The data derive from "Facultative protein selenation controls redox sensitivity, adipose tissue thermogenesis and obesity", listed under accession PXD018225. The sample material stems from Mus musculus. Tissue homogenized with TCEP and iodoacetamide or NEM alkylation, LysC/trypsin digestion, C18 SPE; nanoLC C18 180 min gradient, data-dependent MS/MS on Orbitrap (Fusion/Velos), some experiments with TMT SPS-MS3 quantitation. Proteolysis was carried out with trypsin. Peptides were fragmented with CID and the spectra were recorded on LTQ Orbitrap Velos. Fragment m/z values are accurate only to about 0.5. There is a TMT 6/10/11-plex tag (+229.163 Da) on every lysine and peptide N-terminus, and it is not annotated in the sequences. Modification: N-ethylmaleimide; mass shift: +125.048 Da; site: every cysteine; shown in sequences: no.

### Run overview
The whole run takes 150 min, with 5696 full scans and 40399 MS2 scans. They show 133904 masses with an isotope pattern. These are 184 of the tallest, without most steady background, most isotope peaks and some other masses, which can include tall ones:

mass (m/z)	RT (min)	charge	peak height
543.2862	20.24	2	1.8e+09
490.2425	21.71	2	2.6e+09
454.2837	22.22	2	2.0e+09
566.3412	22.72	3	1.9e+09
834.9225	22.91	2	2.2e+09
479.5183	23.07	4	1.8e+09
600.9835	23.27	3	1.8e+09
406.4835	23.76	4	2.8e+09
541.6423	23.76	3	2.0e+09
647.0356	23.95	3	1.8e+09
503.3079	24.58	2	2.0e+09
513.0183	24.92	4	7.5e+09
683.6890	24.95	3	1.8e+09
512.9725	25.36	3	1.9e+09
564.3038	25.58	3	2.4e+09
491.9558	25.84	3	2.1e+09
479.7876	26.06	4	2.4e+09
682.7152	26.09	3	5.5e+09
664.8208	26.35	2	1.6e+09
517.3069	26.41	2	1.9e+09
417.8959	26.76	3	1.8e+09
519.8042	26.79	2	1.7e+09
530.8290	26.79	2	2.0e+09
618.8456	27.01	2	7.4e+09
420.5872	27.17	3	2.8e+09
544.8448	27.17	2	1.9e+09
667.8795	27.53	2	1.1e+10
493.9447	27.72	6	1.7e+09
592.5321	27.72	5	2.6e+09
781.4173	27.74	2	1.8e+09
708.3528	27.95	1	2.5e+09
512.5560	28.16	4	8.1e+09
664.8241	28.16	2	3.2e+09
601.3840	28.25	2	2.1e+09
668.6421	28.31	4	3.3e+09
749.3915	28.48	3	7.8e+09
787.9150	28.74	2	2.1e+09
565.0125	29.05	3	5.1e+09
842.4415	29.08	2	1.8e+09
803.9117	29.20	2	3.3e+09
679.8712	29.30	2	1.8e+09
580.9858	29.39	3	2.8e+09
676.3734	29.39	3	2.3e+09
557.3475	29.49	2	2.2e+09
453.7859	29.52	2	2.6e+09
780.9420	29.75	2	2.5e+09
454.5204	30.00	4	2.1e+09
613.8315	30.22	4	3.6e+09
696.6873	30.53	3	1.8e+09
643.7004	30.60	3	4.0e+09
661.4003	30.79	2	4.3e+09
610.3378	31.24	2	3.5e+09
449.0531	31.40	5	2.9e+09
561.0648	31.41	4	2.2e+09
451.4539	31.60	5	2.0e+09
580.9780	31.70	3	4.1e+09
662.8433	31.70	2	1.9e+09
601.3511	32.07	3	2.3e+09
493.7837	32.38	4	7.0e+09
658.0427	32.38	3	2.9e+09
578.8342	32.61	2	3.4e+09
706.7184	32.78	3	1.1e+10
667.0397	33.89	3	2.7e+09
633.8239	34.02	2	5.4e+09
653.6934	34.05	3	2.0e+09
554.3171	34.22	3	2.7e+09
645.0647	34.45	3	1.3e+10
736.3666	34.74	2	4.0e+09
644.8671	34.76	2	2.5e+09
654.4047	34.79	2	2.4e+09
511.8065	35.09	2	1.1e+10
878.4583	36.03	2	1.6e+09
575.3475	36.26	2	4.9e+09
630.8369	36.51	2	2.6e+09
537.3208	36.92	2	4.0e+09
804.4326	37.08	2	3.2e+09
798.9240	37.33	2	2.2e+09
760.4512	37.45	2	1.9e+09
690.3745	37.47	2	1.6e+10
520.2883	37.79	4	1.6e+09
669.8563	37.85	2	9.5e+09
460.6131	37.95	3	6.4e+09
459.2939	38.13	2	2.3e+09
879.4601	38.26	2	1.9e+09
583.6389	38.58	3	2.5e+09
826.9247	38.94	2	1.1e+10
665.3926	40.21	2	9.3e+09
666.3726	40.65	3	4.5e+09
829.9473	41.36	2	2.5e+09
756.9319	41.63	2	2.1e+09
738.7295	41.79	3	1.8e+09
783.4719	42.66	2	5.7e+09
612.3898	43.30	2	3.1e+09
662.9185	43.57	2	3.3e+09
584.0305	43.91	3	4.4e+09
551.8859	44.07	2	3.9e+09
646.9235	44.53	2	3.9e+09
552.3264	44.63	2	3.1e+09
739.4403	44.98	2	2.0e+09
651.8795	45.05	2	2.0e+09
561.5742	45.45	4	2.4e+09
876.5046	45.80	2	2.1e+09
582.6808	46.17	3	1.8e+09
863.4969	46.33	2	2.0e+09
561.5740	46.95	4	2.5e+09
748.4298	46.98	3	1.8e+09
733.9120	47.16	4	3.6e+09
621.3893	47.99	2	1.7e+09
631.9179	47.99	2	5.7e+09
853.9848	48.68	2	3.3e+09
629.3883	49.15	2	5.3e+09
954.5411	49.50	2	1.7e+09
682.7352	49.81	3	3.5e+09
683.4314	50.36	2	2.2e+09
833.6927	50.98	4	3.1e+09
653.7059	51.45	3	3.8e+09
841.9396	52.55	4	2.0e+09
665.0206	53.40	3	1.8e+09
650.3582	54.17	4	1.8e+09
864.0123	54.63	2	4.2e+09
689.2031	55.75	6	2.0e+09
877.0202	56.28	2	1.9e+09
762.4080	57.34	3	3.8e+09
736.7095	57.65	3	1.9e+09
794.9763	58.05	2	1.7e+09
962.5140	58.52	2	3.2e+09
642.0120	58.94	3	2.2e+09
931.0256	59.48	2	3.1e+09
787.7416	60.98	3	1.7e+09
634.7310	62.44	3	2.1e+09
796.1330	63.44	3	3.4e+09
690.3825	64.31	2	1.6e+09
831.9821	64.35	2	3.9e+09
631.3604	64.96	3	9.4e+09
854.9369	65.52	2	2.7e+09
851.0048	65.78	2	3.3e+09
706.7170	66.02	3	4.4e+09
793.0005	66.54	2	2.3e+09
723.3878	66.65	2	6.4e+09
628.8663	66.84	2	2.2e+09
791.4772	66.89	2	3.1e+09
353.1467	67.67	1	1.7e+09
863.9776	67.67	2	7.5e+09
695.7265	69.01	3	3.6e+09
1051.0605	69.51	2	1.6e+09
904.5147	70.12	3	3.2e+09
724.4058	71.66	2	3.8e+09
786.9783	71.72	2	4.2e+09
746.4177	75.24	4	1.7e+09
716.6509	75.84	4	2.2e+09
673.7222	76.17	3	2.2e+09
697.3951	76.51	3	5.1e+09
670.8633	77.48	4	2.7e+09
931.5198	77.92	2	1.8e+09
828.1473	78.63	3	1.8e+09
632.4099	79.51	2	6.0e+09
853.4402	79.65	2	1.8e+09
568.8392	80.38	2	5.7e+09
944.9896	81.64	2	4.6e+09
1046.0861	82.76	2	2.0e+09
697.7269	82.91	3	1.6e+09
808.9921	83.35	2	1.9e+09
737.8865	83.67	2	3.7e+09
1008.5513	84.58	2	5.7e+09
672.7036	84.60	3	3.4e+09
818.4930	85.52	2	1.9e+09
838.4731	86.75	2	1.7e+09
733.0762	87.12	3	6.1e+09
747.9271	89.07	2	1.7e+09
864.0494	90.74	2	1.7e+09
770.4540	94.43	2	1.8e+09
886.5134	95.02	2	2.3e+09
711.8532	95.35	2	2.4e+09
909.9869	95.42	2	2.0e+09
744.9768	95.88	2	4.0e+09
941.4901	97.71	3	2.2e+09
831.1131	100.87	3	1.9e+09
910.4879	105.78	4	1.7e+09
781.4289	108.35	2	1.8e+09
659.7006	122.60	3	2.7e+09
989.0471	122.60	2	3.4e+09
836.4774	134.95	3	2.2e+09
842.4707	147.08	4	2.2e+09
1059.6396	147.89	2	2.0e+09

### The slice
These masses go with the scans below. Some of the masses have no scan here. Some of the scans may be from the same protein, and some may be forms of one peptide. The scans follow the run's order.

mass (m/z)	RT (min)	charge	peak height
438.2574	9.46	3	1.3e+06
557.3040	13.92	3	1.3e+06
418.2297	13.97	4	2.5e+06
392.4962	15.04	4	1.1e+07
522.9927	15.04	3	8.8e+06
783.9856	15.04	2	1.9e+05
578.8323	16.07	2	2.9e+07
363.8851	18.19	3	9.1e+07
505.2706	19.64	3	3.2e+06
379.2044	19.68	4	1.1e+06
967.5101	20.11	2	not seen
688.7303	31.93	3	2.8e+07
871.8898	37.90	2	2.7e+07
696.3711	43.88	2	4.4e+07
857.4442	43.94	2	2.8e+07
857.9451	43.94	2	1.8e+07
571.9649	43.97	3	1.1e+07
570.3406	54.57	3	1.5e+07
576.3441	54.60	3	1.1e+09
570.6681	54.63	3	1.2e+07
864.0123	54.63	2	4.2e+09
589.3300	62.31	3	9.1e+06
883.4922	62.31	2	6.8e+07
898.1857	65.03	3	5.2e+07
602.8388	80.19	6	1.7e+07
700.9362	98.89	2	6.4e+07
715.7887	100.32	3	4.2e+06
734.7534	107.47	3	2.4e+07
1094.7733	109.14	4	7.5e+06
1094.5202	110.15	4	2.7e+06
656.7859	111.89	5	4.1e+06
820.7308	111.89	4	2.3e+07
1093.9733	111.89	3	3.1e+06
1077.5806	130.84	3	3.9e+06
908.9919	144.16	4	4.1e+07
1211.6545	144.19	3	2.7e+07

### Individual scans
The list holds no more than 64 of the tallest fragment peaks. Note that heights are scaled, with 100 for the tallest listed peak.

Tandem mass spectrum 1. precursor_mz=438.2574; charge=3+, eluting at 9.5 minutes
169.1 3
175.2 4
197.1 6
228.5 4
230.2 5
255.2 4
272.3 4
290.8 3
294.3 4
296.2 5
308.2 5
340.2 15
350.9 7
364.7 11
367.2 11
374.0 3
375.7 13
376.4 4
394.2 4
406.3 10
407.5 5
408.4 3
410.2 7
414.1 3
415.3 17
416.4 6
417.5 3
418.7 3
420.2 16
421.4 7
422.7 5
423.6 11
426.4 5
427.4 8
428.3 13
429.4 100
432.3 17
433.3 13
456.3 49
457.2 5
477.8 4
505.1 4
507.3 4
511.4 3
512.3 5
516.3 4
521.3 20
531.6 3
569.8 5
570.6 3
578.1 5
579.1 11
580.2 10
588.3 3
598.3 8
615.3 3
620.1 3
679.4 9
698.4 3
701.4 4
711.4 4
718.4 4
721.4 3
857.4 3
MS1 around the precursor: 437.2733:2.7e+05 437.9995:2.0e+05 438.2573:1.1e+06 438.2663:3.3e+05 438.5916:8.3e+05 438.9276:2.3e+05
Best hit: RSAALEPSPR
Confidence: secure, 99%
Not ruled out: none in contention
Peaks accounted for: 175.2 is y1 | 272.3 is y2 | 456.3 is y4 | 698.4 is y6 | 615.3 is b4 | 364.7 is b5 2+ | 857.4 is b6 | 429.4 is b6 2+ | 521.3 is b8 2+ | 420.2 is b6-H2O 2+ | 432.3 is parent-H2O 3+ | 457.2 is y4 M+1

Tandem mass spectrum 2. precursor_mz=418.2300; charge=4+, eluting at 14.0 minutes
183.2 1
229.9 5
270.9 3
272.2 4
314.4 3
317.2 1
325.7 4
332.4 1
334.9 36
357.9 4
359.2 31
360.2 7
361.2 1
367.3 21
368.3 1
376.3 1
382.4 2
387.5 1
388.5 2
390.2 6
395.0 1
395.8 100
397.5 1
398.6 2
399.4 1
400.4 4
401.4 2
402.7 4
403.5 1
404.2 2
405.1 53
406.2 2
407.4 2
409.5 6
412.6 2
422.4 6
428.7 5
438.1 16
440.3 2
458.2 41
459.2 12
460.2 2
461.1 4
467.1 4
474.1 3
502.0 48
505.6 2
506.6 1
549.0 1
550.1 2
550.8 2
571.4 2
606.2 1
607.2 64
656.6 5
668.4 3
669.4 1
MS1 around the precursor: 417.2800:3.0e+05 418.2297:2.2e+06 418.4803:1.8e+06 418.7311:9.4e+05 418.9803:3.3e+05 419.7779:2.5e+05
Best hit: RGHHGCPLVSPR
Confidence: secure, 99%
Not ruled out: none in contention
Peaks accounted for: 272.2 is y2 | 359.2 is y3 | 458.2 is y4 | 668.4 is y6 | 334.9 is y6 2+ | 502.0 is b6 2+ | 367.3 is b7 3+ | 607.2 is b8 2+ | 405.1 is b8 3+ | 438.1 is b9 3+ | 360.2 is y3 M+1 | 459.2 is y4 M+1 | 669.4 is y6 M+1

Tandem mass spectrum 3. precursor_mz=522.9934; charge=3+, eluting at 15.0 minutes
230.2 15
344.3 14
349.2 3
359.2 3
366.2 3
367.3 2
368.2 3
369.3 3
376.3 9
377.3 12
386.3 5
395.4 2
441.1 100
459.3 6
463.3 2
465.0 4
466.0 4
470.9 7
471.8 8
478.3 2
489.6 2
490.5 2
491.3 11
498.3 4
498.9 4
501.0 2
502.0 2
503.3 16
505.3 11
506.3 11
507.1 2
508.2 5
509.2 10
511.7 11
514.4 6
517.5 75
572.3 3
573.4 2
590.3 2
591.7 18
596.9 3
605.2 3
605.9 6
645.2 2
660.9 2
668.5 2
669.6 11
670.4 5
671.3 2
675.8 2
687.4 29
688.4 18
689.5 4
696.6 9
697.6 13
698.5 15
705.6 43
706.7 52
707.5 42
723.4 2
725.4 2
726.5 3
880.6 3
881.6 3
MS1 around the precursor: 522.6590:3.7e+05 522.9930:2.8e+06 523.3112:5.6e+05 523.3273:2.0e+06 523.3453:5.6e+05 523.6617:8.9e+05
Best hit: RGEDFKK
Confidence: probable, 95%
Not ruled out: none in contention
Peaks accounted for: 376.3 is y1 | 880.6 is y3 | 441.1 is y3 2+ | 591.7 is y6 2+ | 386.3 is b1 | 572.3 is b3 | 687.4 is b4 | 344.3 is b4 2+

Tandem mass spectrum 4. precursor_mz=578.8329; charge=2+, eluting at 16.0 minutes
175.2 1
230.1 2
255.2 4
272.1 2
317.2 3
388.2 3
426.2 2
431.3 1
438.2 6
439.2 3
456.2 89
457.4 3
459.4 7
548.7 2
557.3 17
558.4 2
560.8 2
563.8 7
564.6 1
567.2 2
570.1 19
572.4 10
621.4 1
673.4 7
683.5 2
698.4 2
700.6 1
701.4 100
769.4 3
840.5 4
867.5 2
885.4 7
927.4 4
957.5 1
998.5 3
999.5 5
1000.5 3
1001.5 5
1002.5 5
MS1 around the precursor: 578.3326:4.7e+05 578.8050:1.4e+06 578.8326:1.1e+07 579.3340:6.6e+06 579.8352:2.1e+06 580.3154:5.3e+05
Compared with scan 1, this peptide measures about 156.10 Da lighter. The peaks in common include scan 1's y2, y4 and y6. Shifted by that mass: scan 1's b4 to 459.4 (b3 here), b6 to 701.4 (b5 here).
Best hit: SAALEPSPR
Confidence: secure, 99%
Not ruled out: none in contention
Peaks accounted for: 272.1 is y2 | 456.2 is y4 | 698.4 is y6 | 769.4 is y7 | 840.5 is y8 | 317.2 is b1 | 388.2 is b2 | 459.4 is b3 | 572.4 is b4 | 701.4 is b5 | 885.4 is b7 | 255.2 is y2-NH3 | 438.2 is y4-H2O | 867.5 is b7-H2O | 673.4 is a5 | 570.1 is parent-H2O 2+ | 457.4 is y4 M+1

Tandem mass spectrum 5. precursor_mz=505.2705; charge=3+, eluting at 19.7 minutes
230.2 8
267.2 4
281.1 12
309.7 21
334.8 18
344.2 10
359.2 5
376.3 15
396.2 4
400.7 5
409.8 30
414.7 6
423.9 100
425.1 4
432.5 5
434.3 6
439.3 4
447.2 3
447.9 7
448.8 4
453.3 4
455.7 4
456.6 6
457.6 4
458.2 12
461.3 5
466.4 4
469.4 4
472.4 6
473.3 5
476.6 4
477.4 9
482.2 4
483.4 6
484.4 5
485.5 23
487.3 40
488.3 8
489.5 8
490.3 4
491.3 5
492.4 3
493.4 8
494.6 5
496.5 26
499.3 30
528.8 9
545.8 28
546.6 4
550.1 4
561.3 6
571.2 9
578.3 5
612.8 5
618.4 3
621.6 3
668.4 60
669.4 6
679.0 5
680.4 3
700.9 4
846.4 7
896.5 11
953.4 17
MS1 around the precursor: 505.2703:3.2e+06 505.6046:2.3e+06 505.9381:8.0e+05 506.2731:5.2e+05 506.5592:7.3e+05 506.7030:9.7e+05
Relative to scan 2, the neutral mass is about 156.10 Da lighter. Recurring here: that scan's y3, y4, y6 and y6 2+. Shifted by that mass, divided by the ion's charge: that scan's b6 2+ to 423.9 (b5 2+ here), b8 2+ to 528.8 (b7 2+ here).
Best hit: GHHGCPLVSPR
Confidence: secure, 99%
Not ruled out: none in contention
Peaks accounted for: 359.2 is y3 | 458.2 is y4 | 571.2 is y5 | 668.4 is y6 | 334.8 is y6 2+ | 896.5 is y7 | 953.4 is y8 | 477.4 is y8 2+ | 545.8 is y9 2+ | 409.8 is y10 3+ | 561.3 is b3 | 281.1 is b3 2+ | 618.4 is b4 | 309.7 is b4 2+ | 846.4 is b5 | 423.9 is b5 2+ | 528.8 is b7 2+ | 578.3 is b8 2+ | 396.2 is a2 | 499.3 is parent-H2O 3+ | 669.4 is y6 M+1

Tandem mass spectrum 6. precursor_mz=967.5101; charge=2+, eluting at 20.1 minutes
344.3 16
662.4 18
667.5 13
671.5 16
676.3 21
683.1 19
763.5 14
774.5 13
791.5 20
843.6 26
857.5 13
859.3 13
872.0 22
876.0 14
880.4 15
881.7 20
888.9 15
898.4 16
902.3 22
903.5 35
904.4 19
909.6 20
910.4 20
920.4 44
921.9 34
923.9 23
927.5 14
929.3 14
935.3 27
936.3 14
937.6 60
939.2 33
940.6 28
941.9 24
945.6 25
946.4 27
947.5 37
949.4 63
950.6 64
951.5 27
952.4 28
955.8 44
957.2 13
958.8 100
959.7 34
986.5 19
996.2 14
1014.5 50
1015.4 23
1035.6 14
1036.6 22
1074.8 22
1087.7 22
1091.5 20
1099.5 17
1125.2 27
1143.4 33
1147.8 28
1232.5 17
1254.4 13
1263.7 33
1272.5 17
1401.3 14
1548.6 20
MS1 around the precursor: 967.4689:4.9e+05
Best hit: QAGGGAGPPNPSLNGSAPR
Confidence: uncertain, 60%
Not ruled out: something else (uncertain, 40%)
Peaks accounted for: 898.4 is y9 | 1263.7 is y13 | 671.5 is b6 | 1036.6 is b10 | 880.4 is y9-H2O | 1091.5 is y11-H2O | 958.8 is parent-H2O 2+

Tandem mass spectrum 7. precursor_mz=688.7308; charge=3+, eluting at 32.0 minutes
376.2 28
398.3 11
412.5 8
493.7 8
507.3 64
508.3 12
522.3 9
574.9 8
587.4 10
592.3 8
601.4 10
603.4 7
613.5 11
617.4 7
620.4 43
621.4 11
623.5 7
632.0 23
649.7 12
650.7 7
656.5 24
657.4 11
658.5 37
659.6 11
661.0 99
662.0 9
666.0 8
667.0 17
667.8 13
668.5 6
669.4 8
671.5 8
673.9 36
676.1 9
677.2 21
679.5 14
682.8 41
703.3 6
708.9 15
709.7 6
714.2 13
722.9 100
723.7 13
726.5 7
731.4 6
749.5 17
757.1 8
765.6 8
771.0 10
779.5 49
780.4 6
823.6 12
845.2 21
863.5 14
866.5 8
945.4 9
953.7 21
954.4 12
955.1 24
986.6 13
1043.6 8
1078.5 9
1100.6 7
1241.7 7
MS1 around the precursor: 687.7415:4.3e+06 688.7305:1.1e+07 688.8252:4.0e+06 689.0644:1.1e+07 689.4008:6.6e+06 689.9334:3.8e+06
Best hit: RVQPIYGGTNEIMK
Confidence: secure, 99%
Not ruled out: none in contention
Peaks accounted for: 376.2 is y1 | 507.3 is y2 | 620.4 is y3 | 749.5 is y4 | 863.5 is y5 | 1078.5 is y8 | 1241.7 is y9 | 726.5 is y11 2+ | 613.5 is b3 | 823.6 is b5 | 412.5 is b5 2+ | 986.6 is b6 | 1043.6 is b7 | 522.3 is b7 2+ | 1100.6 is b8 | 601.4 is b9 2+ | 658.5 is b10 2+ | 722.9 is b11 2+ | 779.5 is b12 2+ | 845.2 is b13 2+ | 603.4 is y3-NH3 | 731.4 is y4-H2O | 682.8 is parent-H2O 3+ | 508.3 is y2 M+1

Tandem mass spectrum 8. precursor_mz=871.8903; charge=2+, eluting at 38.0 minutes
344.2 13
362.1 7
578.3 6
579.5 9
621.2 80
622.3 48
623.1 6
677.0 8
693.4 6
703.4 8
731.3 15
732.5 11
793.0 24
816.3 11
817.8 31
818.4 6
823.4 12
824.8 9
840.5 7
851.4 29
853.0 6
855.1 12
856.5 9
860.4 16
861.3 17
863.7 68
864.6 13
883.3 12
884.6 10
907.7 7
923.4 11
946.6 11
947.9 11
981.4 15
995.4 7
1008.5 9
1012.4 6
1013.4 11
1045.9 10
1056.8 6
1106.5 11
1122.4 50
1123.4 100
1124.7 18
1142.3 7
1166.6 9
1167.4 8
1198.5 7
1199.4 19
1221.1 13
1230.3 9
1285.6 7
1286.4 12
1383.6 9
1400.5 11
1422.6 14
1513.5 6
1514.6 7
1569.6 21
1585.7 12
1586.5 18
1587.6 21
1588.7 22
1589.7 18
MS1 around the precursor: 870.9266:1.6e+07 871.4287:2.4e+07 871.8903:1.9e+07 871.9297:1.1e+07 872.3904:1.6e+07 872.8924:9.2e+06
Best hit: NNSGEEFDCAFR
Confidence: secure, 99%
Not ruled out: none in contention
Peaks accounted for: 621.2 is y4 | 883.3 is y6 | 1012.4 is y7 | 1198.5 is y9 | 1285.6 is y10 | 344.2 is b1 | 731.3 is b5 | 860.4 is b6 | 1122.4 is b8 | 995.4 is y7-NH3 | 1123.4 is y8-H2O | 703.4 is a5 | 863.7 is parent-NH3 2+

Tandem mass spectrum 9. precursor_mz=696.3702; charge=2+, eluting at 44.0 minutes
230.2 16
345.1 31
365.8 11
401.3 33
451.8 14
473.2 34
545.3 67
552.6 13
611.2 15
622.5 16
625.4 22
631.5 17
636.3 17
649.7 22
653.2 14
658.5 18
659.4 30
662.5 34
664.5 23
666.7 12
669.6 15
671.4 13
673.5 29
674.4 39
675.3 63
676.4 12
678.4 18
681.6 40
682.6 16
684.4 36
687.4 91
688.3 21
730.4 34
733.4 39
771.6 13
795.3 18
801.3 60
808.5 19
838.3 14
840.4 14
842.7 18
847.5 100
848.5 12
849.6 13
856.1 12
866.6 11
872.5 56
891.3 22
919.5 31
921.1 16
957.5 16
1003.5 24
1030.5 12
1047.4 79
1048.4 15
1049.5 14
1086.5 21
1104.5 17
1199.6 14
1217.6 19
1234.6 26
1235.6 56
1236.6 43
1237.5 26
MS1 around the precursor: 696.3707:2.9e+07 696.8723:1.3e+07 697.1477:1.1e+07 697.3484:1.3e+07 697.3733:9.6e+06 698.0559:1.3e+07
Best hit: DQWAAAMTLR
Confidence: secure, 99%
Not ruled out: none in contention
Peaks accounted for: 662.5 is y6 | 733.4 is y7 | 919.5 is y8 | 1047.4 is y9 | 345.1 is b1 | 473.2 is b2 | 659.4 is b3 | 730.4 is b4 | 801.3 is b5 | 872.5 is b6 | 1003.5 is b7 | 1104.5 is b8 | 1217.6 is b9 | 1030.5 is y9-NH3 | 1086.5 is b8-H2O | 1199.6 is b9-H2O | 631.5 is a3 | 687.4 is parent-H2O 2+ | 1048.4 is y9 M+1

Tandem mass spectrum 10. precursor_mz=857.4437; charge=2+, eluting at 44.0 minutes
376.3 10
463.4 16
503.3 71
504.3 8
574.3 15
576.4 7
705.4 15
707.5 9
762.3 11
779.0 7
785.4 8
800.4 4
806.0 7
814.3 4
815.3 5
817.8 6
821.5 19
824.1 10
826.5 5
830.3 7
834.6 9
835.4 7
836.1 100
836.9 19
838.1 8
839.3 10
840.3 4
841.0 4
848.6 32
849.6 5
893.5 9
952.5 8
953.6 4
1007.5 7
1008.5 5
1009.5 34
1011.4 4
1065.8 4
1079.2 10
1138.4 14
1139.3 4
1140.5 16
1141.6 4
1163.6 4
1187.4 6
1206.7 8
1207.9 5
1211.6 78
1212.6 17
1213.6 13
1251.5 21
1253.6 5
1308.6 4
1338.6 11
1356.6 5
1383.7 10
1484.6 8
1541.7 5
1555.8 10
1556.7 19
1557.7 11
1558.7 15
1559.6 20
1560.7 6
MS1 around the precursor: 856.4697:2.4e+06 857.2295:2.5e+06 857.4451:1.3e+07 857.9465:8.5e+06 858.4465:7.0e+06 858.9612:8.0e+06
Best hit: TGDAMGMNMISK
Confidence: secure, 99%
Not ruled out: none in contention
Peaks accounted for: 376.3 is y1 | 463.4 is y2 | 576.4 is y3 | 707.5 is y4 | 821.5 is y5 | 952.5 is y6 | 1009.5 is y7 | 1140.5 is y8 | 1211.6 is y9 | 1383.7 is y11 | 503.3 is b3 | 574.3 is b4 | 705.4 is b5 | 762.3 is b6 | 893.5 is b7 | 1007.5 is b8 | 1138.4 is b9 | 1251.5 is b10 | 1338.6 is b11 | 1308.6 is y10-H2O | 848.6 is parent-H2O 2+ | 504.3 is b3 M+1 | 953.6 is y6 M+1 | 1008.5 is b8 M+1 | 1139.3 is b9 M+1 | 1141.6 is y8 M+1 | 1212.6 is y9 M+1

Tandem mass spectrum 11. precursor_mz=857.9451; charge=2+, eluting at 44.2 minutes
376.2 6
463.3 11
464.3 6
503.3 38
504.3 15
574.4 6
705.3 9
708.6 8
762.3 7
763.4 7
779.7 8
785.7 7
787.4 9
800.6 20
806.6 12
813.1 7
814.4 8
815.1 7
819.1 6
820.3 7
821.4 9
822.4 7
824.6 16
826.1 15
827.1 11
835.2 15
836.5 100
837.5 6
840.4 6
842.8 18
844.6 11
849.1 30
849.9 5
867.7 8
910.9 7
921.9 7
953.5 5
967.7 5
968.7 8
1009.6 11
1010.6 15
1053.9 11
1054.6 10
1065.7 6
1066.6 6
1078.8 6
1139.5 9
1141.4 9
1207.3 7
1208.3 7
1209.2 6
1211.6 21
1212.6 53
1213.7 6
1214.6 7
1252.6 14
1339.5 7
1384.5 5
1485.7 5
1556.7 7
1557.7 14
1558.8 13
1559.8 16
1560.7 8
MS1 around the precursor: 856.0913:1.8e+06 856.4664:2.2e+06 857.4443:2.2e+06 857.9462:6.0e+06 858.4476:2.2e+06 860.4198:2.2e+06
Against scan 10, the neutral mass is about 1.00 Da heavier. Shared peaks include scan 10's b3, b4, b5, b6, y1 and y2.
Best hit: TGDAMGMN[Deamidated]MISK
Confidence: favoured, 75%
Not ruled out: something else (outside chance, 25%)
Peaks accounted for: 376.2 is y1 | 463.3 is y2 | 822.4 is y5 | 953.5 is y6 | 1010.6 is y7 | 1212.6 is y9 | 1384.5 is y11 | 503.3 is b3 | 574.4 is b4 | 705.3 is b5 | 762.3 is b6 | 1139.5 is b9 | 1252.6 is b10 | 1339.5 is b11 | 849.1 is parent-H2O 2+ | 504.3 is b3 M+1 | 1213.7 is y9 M+1

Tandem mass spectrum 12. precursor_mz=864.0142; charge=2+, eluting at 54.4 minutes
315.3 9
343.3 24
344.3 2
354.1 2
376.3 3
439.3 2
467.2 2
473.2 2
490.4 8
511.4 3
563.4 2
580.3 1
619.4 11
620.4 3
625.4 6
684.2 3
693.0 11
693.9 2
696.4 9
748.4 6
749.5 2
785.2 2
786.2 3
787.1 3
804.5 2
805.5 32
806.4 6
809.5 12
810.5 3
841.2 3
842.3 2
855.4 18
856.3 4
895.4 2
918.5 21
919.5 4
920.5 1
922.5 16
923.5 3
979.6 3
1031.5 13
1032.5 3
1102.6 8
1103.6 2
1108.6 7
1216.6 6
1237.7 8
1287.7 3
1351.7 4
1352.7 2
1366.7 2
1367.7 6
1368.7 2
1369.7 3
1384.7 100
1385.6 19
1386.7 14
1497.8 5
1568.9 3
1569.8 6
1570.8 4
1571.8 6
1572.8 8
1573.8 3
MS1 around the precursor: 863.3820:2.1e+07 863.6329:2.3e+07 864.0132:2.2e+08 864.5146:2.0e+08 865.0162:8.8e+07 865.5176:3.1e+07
Best hit: LPANALLGEENK
Confidence: secure, 99%
Not ruled out: none in contention
Peaks accounted for: 376.3 is y1 | 490.4 is y2 | 619.4 is y3 | 748.4 is y4 | 805.5 is y5 | 918.5 is y6 | 1031.5 is y7 | 1102.6 is y8 | 1216.6 is y9 | 1287.7 is y10 | 1384.7 is y11 | 693.0 is y11 2+ | 343.3 is b1 | 511.4 is b3 | 625.4 is b4 | 696.4 is b5 | 809.5 is b6 | 922.5 is b7 | 979.6 is b8 | 1108.6 is b9 | 1237.7 is b10 | 1351.7 is b11 | 1366.7 is y11-H2O | 1367.7 is y11-NH3 | 315.3 is a1 | 620.4 is y3 M+1 | 749.5 is y4 M+1 | 806.4 is y5 M+1 | 810.5 is b6 M+1 | 919.5 is y6 M+1 | 923.5 is b7 M+1 | 1032.5 is y7 M+1 | 1103.6 is y8 M+1 | 1352.7 is b11 M+1 | 1368.7 is y11-NH3 M+1 | 1385.6 is y11 M+1

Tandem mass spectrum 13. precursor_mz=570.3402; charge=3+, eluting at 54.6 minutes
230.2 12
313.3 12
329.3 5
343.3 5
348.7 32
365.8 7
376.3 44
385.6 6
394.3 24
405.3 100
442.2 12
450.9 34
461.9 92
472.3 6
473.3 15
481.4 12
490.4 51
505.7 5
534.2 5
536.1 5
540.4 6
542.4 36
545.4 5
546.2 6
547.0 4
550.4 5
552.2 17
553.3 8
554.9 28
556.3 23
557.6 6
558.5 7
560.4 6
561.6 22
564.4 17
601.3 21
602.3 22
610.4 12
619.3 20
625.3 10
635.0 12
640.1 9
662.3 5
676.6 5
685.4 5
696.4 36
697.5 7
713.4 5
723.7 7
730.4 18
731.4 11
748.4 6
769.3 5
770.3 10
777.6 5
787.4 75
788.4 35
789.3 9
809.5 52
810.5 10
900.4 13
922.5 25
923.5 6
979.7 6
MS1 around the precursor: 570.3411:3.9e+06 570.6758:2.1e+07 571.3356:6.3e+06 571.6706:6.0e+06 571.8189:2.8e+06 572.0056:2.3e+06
Compared with scan 12, this peptide measures about 18.02 Da lighter. The peaks in common include that scan's b1, b4, b5, b6, b7, b8, y1 and y3. Shifted by that mass: that scan's y4 to 730.4, y5 to 787.4, y6 to 900.4.
Best hit: LPANALLGE[Dehydrated]ENK
Confidence: favoured, 70%
Not ruled out: LPANALLGEE[Dehydrated]NK (outside chance, 15%)
The site of the modification is ambiguous.
Peaks accounted for (first sequence): 376.3 is y1 | 619.3 is y3 | 730.4 is y4 | 365.8 is y4 2+ | 787.4 is y5 | 394.3 is y5 2+ | 900.4 is y6 | 450.9 is y6 2+ | 343.3 is b1 | 625.3 is b4 | 313.3 is b4 2+ | 696.4 is b5 | 348.7 is b5 2+ | 809.5 is b6 | 405.3 is b6 2+ | 922.5 is b7 | 461.9 is b7 2+ | 979.7 is b8 | 610.4 is b10 2+ | 472.3 is y2-H2O | 473.3 is y2-NH3 | 602.3 is y3-NH3 | 713.4 is y4-NH3 | 769.3 is y5-H2O | 770.3 is y5-NH3 | 481.4 is b8-H2O 2+ | 490.4 is b8 2+ or y2 | 601.3 is y3-H2O or b10-H2O 2+ | 564.4 is parent-H2O 3+ | 697.5 is b5 M+1 | 788.4 is y5 M+1 | 810.5 is b6 M+1 | 923.5 is b7 M+1

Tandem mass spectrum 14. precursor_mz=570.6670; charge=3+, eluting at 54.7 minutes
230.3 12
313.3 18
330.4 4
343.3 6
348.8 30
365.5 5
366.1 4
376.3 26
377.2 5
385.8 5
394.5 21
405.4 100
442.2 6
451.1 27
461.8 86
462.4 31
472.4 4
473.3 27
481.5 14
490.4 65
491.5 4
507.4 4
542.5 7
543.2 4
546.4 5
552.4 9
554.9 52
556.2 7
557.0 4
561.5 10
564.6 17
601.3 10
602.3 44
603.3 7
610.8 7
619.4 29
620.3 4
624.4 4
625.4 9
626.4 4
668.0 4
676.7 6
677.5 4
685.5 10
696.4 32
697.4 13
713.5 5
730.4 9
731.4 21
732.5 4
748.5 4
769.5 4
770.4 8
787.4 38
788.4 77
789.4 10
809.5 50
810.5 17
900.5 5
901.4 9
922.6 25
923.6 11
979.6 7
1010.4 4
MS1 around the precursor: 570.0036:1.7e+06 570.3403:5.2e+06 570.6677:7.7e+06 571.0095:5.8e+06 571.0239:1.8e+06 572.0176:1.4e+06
Best hit: no peptide assigned

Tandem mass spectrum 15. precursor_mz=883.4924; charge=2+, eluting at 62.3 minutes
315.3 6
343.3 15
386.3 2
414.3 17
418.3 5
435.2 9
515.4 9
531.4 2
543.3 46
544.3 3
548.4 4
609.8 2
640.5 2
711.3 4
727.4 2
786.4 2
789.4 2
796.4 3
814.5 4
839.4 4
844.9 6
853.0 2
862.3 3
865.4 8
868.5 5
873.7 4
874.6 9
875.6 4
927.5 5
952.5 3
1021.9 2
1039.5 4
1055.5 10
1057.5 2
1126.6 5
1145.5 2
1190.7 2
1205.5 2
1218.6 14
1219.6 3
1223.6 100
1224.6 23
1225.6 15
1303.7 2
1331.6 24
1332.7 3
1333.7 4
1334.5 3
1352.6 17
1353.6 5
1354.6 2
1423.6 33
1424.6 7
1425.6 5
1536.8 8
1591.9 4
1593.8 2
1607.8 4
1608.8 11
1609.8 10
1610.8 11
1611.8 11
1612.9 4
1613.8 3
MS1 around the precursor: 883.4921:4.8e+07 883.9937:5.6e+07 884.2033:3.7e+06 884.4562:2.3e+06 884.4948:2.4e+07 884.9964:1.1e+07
Best hit: LAEPSSLQYLPYR
Confidence: secure, 99%
Not ruled out: none in contention
Peaks accounted for: 435.2 is y3 | 548.4 is y4 | 711.3 is y5 | 839.4 is y6 | 952.5 is y7 | 1039.5 is y8 | 1126.6 is y9 | 1223.6 is y10 | 1352.6 is y11 | 1423.6 is y12 | 343.3 is b1 | 414.3 is b2 | 543.3 is b3 | 727.4 is b5 | 814.5 is b6 | 927.5 is b7 | 1055.5 is b8 | 1218.6 is b9 | 1331.6 is b10 | 1591.9 is b12 | 418.3 is y3-NH3 | 531.4 is y4-NH3 | 796.4 is b6-H2O | 315.3 is a1 | 386.3 is a2 | 515.4 is a3 | 1190.7 is a9 | 1303.7 is a10 | 874.6 is parent-H2O 2+ | 544.3 is b3 M+1 | 1219.6 is b9 M+1 | 1224.6 is y10 M+1 | 1332.7 is b10 M+1 | 1353.6 is y11 M+1 | 1424.6 is y12 M+1

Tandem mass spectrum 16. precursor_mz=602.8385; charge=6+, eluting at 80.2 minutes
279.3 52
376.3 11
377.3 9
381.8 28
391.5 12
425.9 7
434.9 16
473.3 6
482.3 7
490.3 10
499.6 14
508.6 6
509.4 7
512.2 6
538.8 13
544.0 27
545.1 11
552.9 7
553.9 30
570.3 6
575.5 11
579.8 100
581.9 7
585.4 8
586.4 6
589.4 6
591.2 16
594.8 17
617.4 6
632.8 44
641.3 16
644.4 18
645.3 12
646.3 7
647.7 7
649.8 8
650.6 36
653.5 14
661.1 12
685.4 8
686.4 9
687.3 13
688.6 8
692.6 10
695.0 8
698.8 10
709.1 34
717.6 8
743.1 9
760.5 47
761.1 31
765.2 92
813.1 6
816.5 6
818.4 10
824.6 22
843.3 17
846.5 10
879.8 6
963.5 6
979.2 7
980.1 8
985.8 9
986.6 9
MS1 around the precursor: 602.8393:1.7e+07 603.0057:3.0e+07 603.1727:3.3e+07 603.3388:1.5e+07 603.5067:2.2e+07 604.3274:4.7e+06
Best hit: no peptide assigned

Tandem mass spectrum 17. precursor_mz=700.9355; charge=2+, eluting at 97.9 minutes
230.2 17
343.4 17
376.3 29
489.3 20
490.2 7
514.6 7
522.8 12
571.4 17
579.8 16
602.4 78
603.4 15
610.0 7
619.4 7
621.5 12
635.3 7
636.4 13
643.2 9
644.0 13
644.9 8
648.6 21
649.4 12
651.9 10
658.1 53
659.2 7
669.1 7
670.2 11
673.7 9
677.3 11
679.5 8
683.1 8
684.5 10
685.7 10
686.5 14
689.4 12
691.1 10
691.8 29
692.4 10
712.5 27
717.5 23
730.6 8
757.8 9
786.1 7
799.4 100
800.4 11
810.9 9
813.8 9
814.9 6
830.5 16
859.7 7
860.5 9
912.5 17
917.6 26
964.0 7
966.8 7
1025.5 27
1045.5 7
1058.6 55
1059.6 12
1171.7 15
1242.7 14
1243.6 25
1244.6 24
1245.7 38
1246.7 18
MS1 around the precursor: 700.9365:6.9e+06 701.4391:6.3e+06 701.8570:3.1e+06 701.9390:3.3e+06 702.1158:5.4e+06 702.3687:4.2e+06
Best hit: ICLDILK
Confidence: probable, 90%
Not ruled out: LCLDLLK (outside chance, 5%)
These differ only by I and L, which have the same mass.
Peaks accounted for (first sequence): 376.3 is y1 | 489.3 is y2 | 602.4 is y3 | 717.5 is y4 | 830.5 is y5 | 1058.6 is y6 | 343.4 is b1 | 571.4 is b2 | 684.5 is b3 | 799.4 is b4 | 912.5 is b5 | 1025.5 is b6 | 691.8 is parent-H2O 2+ | 490.2 is y2 M+1 | 603.4 is y3 M+1 | 800.4 is b4 M+1 | 1059.6 is y6 M+1

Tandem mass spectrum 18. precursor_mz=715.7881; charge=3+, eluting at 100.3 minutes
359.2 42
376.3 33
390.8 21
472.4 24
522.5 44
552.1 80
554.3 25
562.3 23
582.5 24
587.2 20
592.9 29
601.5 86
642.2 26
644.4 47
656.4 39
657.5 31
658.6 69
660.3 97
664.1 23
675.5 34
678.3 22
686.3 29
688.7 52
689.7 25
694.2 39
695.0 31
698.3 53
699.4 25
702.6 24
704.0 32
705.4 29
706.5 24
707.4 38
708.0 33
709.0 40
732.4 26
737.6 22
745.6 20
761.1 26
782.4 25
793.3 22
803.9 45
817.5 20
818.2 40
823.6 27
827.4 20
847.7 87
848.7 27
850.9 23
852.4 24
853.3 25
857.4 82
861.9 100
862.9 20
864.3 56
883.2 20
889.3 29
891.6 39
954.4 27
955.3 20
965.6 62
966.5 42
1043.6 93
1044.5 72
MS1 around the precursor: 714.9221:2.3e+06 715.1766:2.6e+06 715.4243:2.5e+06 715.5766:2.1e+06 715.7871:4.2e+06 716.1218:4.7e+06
Best hit: ITLVPVLHPVDGLSVK
Confidence: secure, 99%
Not ruled out: none in contention
Peaks accounted for: 376.3 is y1 | 562.3 is y3 | 675.5 is y4 | 732.4 is y5 | 1043.6 is y8 | 522.5 is y8 2+ | 745.6 is y12 2+ | 656.4 is b4 | 852.4 is b6 | 965.6 is b7 | 552.1 is b8 2+ | 707.4 is b11 2+ | 966.5 is b7 M+1 | 1044.5 is y8 M+1

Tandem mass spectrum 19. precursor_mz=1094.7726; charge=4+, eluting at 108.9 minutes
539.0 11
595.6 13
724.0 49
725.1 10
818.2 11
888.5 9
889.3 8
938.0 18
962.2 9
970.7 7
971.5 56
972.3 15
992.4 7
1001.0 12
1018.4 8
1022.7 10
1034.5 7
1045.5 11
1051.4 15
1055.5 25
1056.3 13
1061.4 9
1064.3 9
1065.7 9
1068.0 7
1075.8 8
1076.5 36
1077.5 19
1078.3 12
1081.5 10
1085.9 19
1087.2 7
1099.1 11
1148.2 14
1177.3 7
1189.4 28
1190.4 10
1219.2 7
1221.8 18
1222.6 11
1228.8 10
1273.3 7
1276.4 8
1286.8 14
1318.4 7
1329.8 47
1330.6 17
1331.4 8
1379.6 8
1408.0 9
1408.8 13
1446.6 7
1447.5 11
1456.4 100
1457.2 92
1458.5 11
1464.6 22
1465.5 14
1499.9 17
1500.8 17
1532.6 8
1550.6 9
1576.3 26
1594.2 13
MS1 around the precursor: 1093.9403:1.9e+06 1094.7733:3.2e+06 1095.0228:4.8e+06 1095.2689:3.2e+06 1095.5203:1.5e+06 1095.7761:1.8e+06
Best hit: SQEDEEEISTSPGVSEFVSDAFDTCSLNQEDLRK with an M+1 precursor
Confidence: favoured, 75%
Not ruled out: SQEDEEEISTSPGVSEFVSDAFDTCSLNQ[Deamidated]EDLRK (outside chance, 5%); SQEDEEEISTSPGVSEFVSDAFDTCSLN[Deamidated]QEDLRK (outside chance, 5%)
The 1 Da shift has two readings: isotope or deamidation.
Peaks accounted for (first sequence): 888.5 is y12 2+ | 962.2 is y13 2+ | 1148.2 is y17 2+ | 1221.8 is y18 2+ | 1329.8 is y20 2+ | 1379.6 is y21 2+ | 1408.0 is y22 2+ | 1456.4 is y23 2+ | 971.5 is y23 3+ | 1499.9 is y24 2+ | 1550.6 is y25 2+ | 1594.2 is y26 2+ | 818.2 is b5 | 1076.5 is b7 | 1189.4 is b8 | 1276.4 is b9 | 1464.6 is b11 | 1408.8 is b24 2+ | 1446.6 is b11-H2O | 1081.5 is b18-H2O 2+ | 1077.5 is b7 M+1 | 1190.4 is b8 M+1 | 1465.5 is b11 M+1

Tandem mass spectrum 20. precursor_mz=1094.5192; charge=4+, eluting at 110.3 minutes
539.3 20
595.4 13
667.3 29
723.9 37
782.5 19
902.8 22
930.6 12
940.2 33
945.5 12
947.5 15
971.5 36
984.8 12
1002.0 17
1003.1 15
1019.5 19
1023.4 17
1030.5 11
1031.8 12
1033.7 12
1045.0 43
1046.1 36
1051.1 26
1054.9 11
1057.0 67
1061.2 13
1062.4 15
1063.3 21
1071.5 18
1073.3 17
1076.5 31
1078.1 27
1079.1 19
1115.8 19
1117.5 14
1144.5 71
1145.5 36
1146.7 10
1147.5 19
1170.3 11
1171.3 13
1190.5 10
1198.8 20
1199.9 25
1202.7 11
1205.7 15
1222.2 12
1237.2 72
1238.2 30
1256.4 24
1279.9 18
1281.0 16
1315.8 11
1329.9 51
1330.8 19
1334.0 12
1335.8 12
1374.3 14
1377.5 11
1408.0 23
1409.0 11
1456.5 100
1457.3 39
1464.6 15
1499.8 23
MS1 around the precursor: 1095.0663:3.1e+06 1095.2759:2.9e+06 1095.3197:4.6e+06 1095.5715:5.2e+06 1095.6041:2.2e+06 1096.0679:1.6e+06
Best hit: SQEDEEEISTSPGVSEFVSDAFDTCSLNQEDLRK
Confidence: probable, 90%
Not ruled out: none in contention
Peaks accounted for: 1329.9 is y20 2+ | 1408.0 is y22 2+ | 1456.5 is y23 2+ | 971.5 is y23 3+ | 1499.8 is y24 2+ | 947.5 is b6 | 1076.5 is b7 | 1377.5 is b10 | 1464.6 is b11

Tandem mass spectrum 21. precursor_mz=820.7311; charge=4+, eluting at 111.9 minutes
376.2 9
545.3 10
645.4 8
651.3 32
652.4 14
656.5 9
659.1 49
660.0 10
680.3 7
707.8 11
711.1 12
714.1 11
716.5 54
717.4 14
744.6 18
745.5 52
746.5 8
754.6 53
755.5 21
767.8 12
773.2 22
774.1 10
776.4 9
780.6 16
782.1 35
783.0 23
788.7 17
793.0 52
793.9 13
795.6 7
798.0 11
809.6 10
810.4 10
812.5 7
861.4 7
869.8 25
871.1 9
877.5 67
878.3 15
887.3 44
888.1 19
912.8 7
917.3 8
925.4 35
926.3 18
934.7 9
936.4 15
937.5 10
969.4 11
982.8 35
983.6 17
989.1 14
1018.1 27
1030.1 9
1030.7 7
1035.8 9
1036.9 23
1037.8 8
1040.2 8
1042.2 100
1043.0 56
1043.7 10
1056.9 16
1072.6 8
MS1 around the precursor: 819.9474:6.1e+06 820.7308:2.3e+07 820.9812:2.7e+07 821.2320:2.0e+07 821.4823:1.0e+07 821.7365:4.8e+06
Best hit: SVEEGKIDDILDKTILGDFQK
Confidence: secure, 99%
Not ruled out: none in contention
Peaks accounted for: 376.2 is y1 | 651.3 is y3 | 936.4 is y6 | 754.6 is y9 2+ | 812.5 is y10 2+ | 925.4 is y12 2+ | 982.8 is y13 2+ | 1040.2 is y14 2+ | 869.8 is y17 3+ | 912.8 is y18 3+ | 545.3 is b3 | 659.1 is b8 2+ | 716.5 is b9 2+ | 773.2 is b10 2+ | 887.3 is b12 2+ | 877.5 is b18 3+ | 652.4 is y3 M+1 | 937.5 is y6 M+1

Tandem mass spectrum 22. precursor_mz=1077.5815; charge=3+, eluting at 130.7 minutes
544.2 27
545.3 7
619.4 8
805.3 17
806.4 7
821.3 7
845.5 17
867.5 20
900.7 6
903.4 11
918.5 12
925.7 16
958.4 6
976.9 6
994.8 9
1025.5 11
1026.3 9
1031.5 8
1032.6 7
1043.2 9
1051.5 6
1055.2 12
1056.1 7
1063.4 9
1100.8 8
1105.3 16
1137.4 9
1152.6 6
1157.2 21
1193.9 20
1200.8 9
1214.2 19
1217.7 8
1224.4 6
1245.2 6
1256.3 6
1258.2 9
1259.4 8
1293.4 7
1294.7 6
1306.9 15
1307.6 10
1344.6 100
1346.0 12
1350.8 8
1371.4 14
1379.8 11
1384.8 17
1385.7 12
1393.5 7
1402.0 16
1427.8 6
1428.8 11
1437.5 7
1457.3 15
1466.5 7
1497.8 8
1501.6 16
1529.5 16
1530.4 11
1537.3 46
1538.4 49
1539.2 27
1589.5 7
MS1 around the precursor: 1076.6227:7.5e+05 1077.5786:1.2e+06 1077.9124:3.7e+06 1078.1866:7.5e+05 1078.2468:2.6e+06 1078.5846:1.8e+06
Against scan 12, this peptide measures about 1503.71 Da heavier. The peaks in common include that scan's y3, y5, y6, y7 and y11.
Best hit: AQDTAELFFED[Dehydrated]VRLPANALLGEENK
Confidence: favoured, 75%
Not ruled out: AQDTAELFFE[Dehydrated]DVRLPANALLGEENK (outside chance, 10%); something else (outside chance, 15%)
The site of the modification is ambiguous.
Peaks accounted for (first sequence): 619.4 is y3 | 805.3 is y5 | 918.5 is y6 | 1031.5 is y7 | 1384.8 is y11 | 1497.8 is y12 | 925.7 is y15 2+ | 1063.4 is y17 2+ | 1137.4 is y18 2+ | 1193.9 is y19 2+ | 1258.2 is y20 2+ | 1344.6 is y22 2+ | 1402.0 is y23 2+ | 544.2 is b3 | 845.5 is b6 | 958.4 is b7 | 867.5 is b13 2+ | 1100.8 is b18 2+ | 1157.2 is b19 2+ | 1306.9 is b22 2+ | 1371.4 is b23 2+ | 545.3 is b3 M+1 | 806.4 is y5 M+1 | 1385.7 is y11 M+1

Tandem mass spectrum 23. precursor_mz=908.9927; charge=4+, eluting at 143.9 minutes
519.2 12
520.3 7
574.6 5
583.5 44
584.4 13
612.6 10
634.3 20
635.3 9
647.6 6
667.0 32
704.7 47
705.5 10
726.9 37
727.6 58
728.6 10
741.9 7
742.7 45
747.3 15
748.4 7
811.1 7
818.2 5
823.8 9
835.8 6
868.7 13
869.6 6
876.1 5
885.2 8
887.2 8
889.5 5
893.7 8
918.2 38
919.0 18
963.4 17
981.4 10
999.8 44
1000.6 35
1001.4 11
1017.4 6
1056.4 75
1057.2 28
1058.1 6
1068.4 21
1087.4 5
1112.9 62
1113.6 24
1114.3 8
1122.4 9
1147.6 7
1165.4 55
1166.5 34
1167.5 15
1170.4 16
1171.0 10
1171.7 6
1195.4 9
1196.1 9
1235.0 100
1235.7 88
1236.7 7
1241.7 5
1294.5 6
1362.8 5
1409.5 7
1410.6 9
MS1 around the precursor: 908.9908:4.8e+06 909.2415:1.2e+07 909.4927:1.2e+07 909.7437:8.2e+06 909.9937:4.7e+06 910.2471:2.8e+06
Best hit: VALALCLGKPADVYLIDEPSAYLDSEQR
Confidence: secure, 99%
Not ruled out: none in contention
Peaks accounted for: 519.2 is y4 | 634.3 is y5 | 747.3 is y6 | 981.4 is y8 | 1068.4 is y9 | 1165.4 is y10 | 583.5 is y10 2+ | 1294.5 is y11 | 1409.5 is y12 | 818.2 is y14 2+ | 1017.4 is y24 3+ | 726.9 is b9 2+ | 811.1 is b11 2+ | 868.7 is b12 2+ | 918.2 is b13 2+ | 999.8 is b14 2+ | 1056.4 is b15 2+ | 1112.9 is b16 2+ | 1170.4 is b17 2+ | 1235.0 is b18 2+ | 963.4 is y8-H2O | 1147.6 is y10-H2O | 635.3 is y5 M+1 | 748.4 is y6 M+1 | 1166.5 is y10 M+1

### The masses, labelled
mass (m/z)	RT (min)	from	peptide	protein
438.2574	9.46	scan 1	RSAALEPSPR	Abhd15
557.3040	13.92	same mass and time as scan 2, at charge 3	RGHHGCPLVSPR	Abhd15
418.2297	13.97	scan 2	RGHHGCPLVSPR	Abhd15
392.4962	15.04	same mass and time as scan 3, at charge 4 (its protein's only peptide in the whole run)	RGEDFKK	Ubxn4 (rests on one peptide)
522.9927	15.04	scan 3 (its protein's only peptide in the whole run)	RGEDFKK	Ubxn4 (rests on one peptide)
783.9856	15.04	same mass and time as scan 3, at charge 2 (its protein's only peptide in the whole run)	RGEDFKK	Ubxn4 (rests on one peptide)
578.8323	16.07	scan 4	SAALEPSPR	Abhd15
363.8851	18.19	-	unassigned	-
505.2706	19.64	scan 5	GHHGCPLVSPR	Abhd15
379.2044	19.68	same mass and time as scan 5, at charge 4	GHHGCPLVSPR	Abhd15
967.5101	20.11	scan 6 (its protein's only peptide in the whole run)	QAGGGAGPPNPSLNGSAPR (uncertain)	Shc1, if the peptide is right (rests on one peptide)
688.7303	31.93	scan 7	RVQPIYGGTNEIMK	Acadl
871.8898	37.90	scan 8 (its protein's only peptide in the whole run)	NNSGEEFDCAFR	Nsun2 (rests on one peptide)
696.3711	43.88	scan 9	DQWAAAMTLR	Ube2k
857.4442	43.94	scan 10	TGDAMGMNMISK	Hmgcr
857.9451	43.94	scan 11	TGDAMGMN[Deamidated]MISK (uncertain)	Hmgcr, if the peptide is right
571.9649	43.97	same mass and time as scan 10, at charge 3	TGDAMGMNMISK	Hmgcr
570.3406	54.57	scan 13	LPANALLGE[Dehydrated]ENK (site uncertain)	Acadl
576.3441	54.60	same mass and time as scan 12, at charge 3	LPANALLGEENK	Acadl
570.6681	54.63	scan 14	unassigned	-
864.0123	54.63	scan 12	LPANALLGEENK	Acadl
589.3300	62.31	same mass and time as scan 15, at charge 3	LAEPSSLQYLPYR	Hmgcr
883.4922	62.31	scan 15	LAEPSSLQYLPYR	Hmgcr
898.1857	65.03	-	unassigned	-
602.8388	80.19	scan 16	unassigned	-
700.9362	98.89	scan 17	ICLDILK	Ube2k (or a close relative)
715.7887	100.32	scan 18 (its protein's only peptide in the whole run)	ITLVPVLHPVDGLSVK	Cyp26b1 (rests on one peptide)
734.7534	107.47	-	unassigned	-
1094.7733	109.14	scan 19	SQEDEEEISTSPGVSEFVSDAFDTCSLNQEDLRK with an M+1 precursor (uncertain)	Syap1
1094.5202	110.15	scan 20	SQEDEEEISTSPGVSEFVSDAFDTCSLNQEDLRK	Syap1
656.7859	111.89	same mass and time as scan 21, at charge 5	SVEEGKIDDILDKTILGDFQK	Syap1
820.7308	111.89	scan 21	SVEEGKIDDILDKTILGDFQK	Syap1
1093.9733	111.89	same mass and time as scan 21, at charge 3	SVEEGKIDDILDKTILGDFQK	Syap1
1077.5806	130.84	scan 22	AQDTAELFFED[Dehydrated]VRLPANALLGEENK (site uncertain)	Acadl
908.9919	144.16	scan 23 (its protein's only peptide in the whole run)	VALALCLGKPADVYLIDEPSAYLDSEQR	Abce1 (rests on one peptide)
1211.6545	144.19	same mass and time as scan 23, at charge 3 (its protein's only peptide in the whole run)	VALALCLGKPADVYLIDEPSAYLDSEQR	Abce1 (rests on one peptide)

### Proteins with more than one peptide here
- Scans 1, 2, 4 and 5: 4 peptides of Protein ABHD15 (Abhd15, Q5F2F2). These scans cover residues 80-89 and 185-196 of its 459 residues.
- Scans 7, 12, 13 and 22: 3 peptides of Long-chain specific acyl-CoA dehydrogenase, mitochondrial (Acadl, P51174). These scans cover residues 255-279 and 406-419 of its 430 residues.
- Scans 9 and 17: 2 peptides of Ubiquitin-conjugating enzyme E2 K (Ube2k, P61087). These scans cover residues 91-107 of its 200 residues. 1 of the peptides could also come from a close relative.
- Scans 10 and 15: 2 peptides of 3-hydroxy-3-methylglutaryl-coenzyme A reductase (Hmgcr, Q01237). These scans cover residues 502-514 and 650-661 of its 887 residues. Scan 11 may belong here too.
- Scans 19, 20 and 21: 2 peptides of Synapse-associated protein 1 (Syap1, Q9D5V6). These scans cover residues 100-120 and 273-306 of its 365 residues.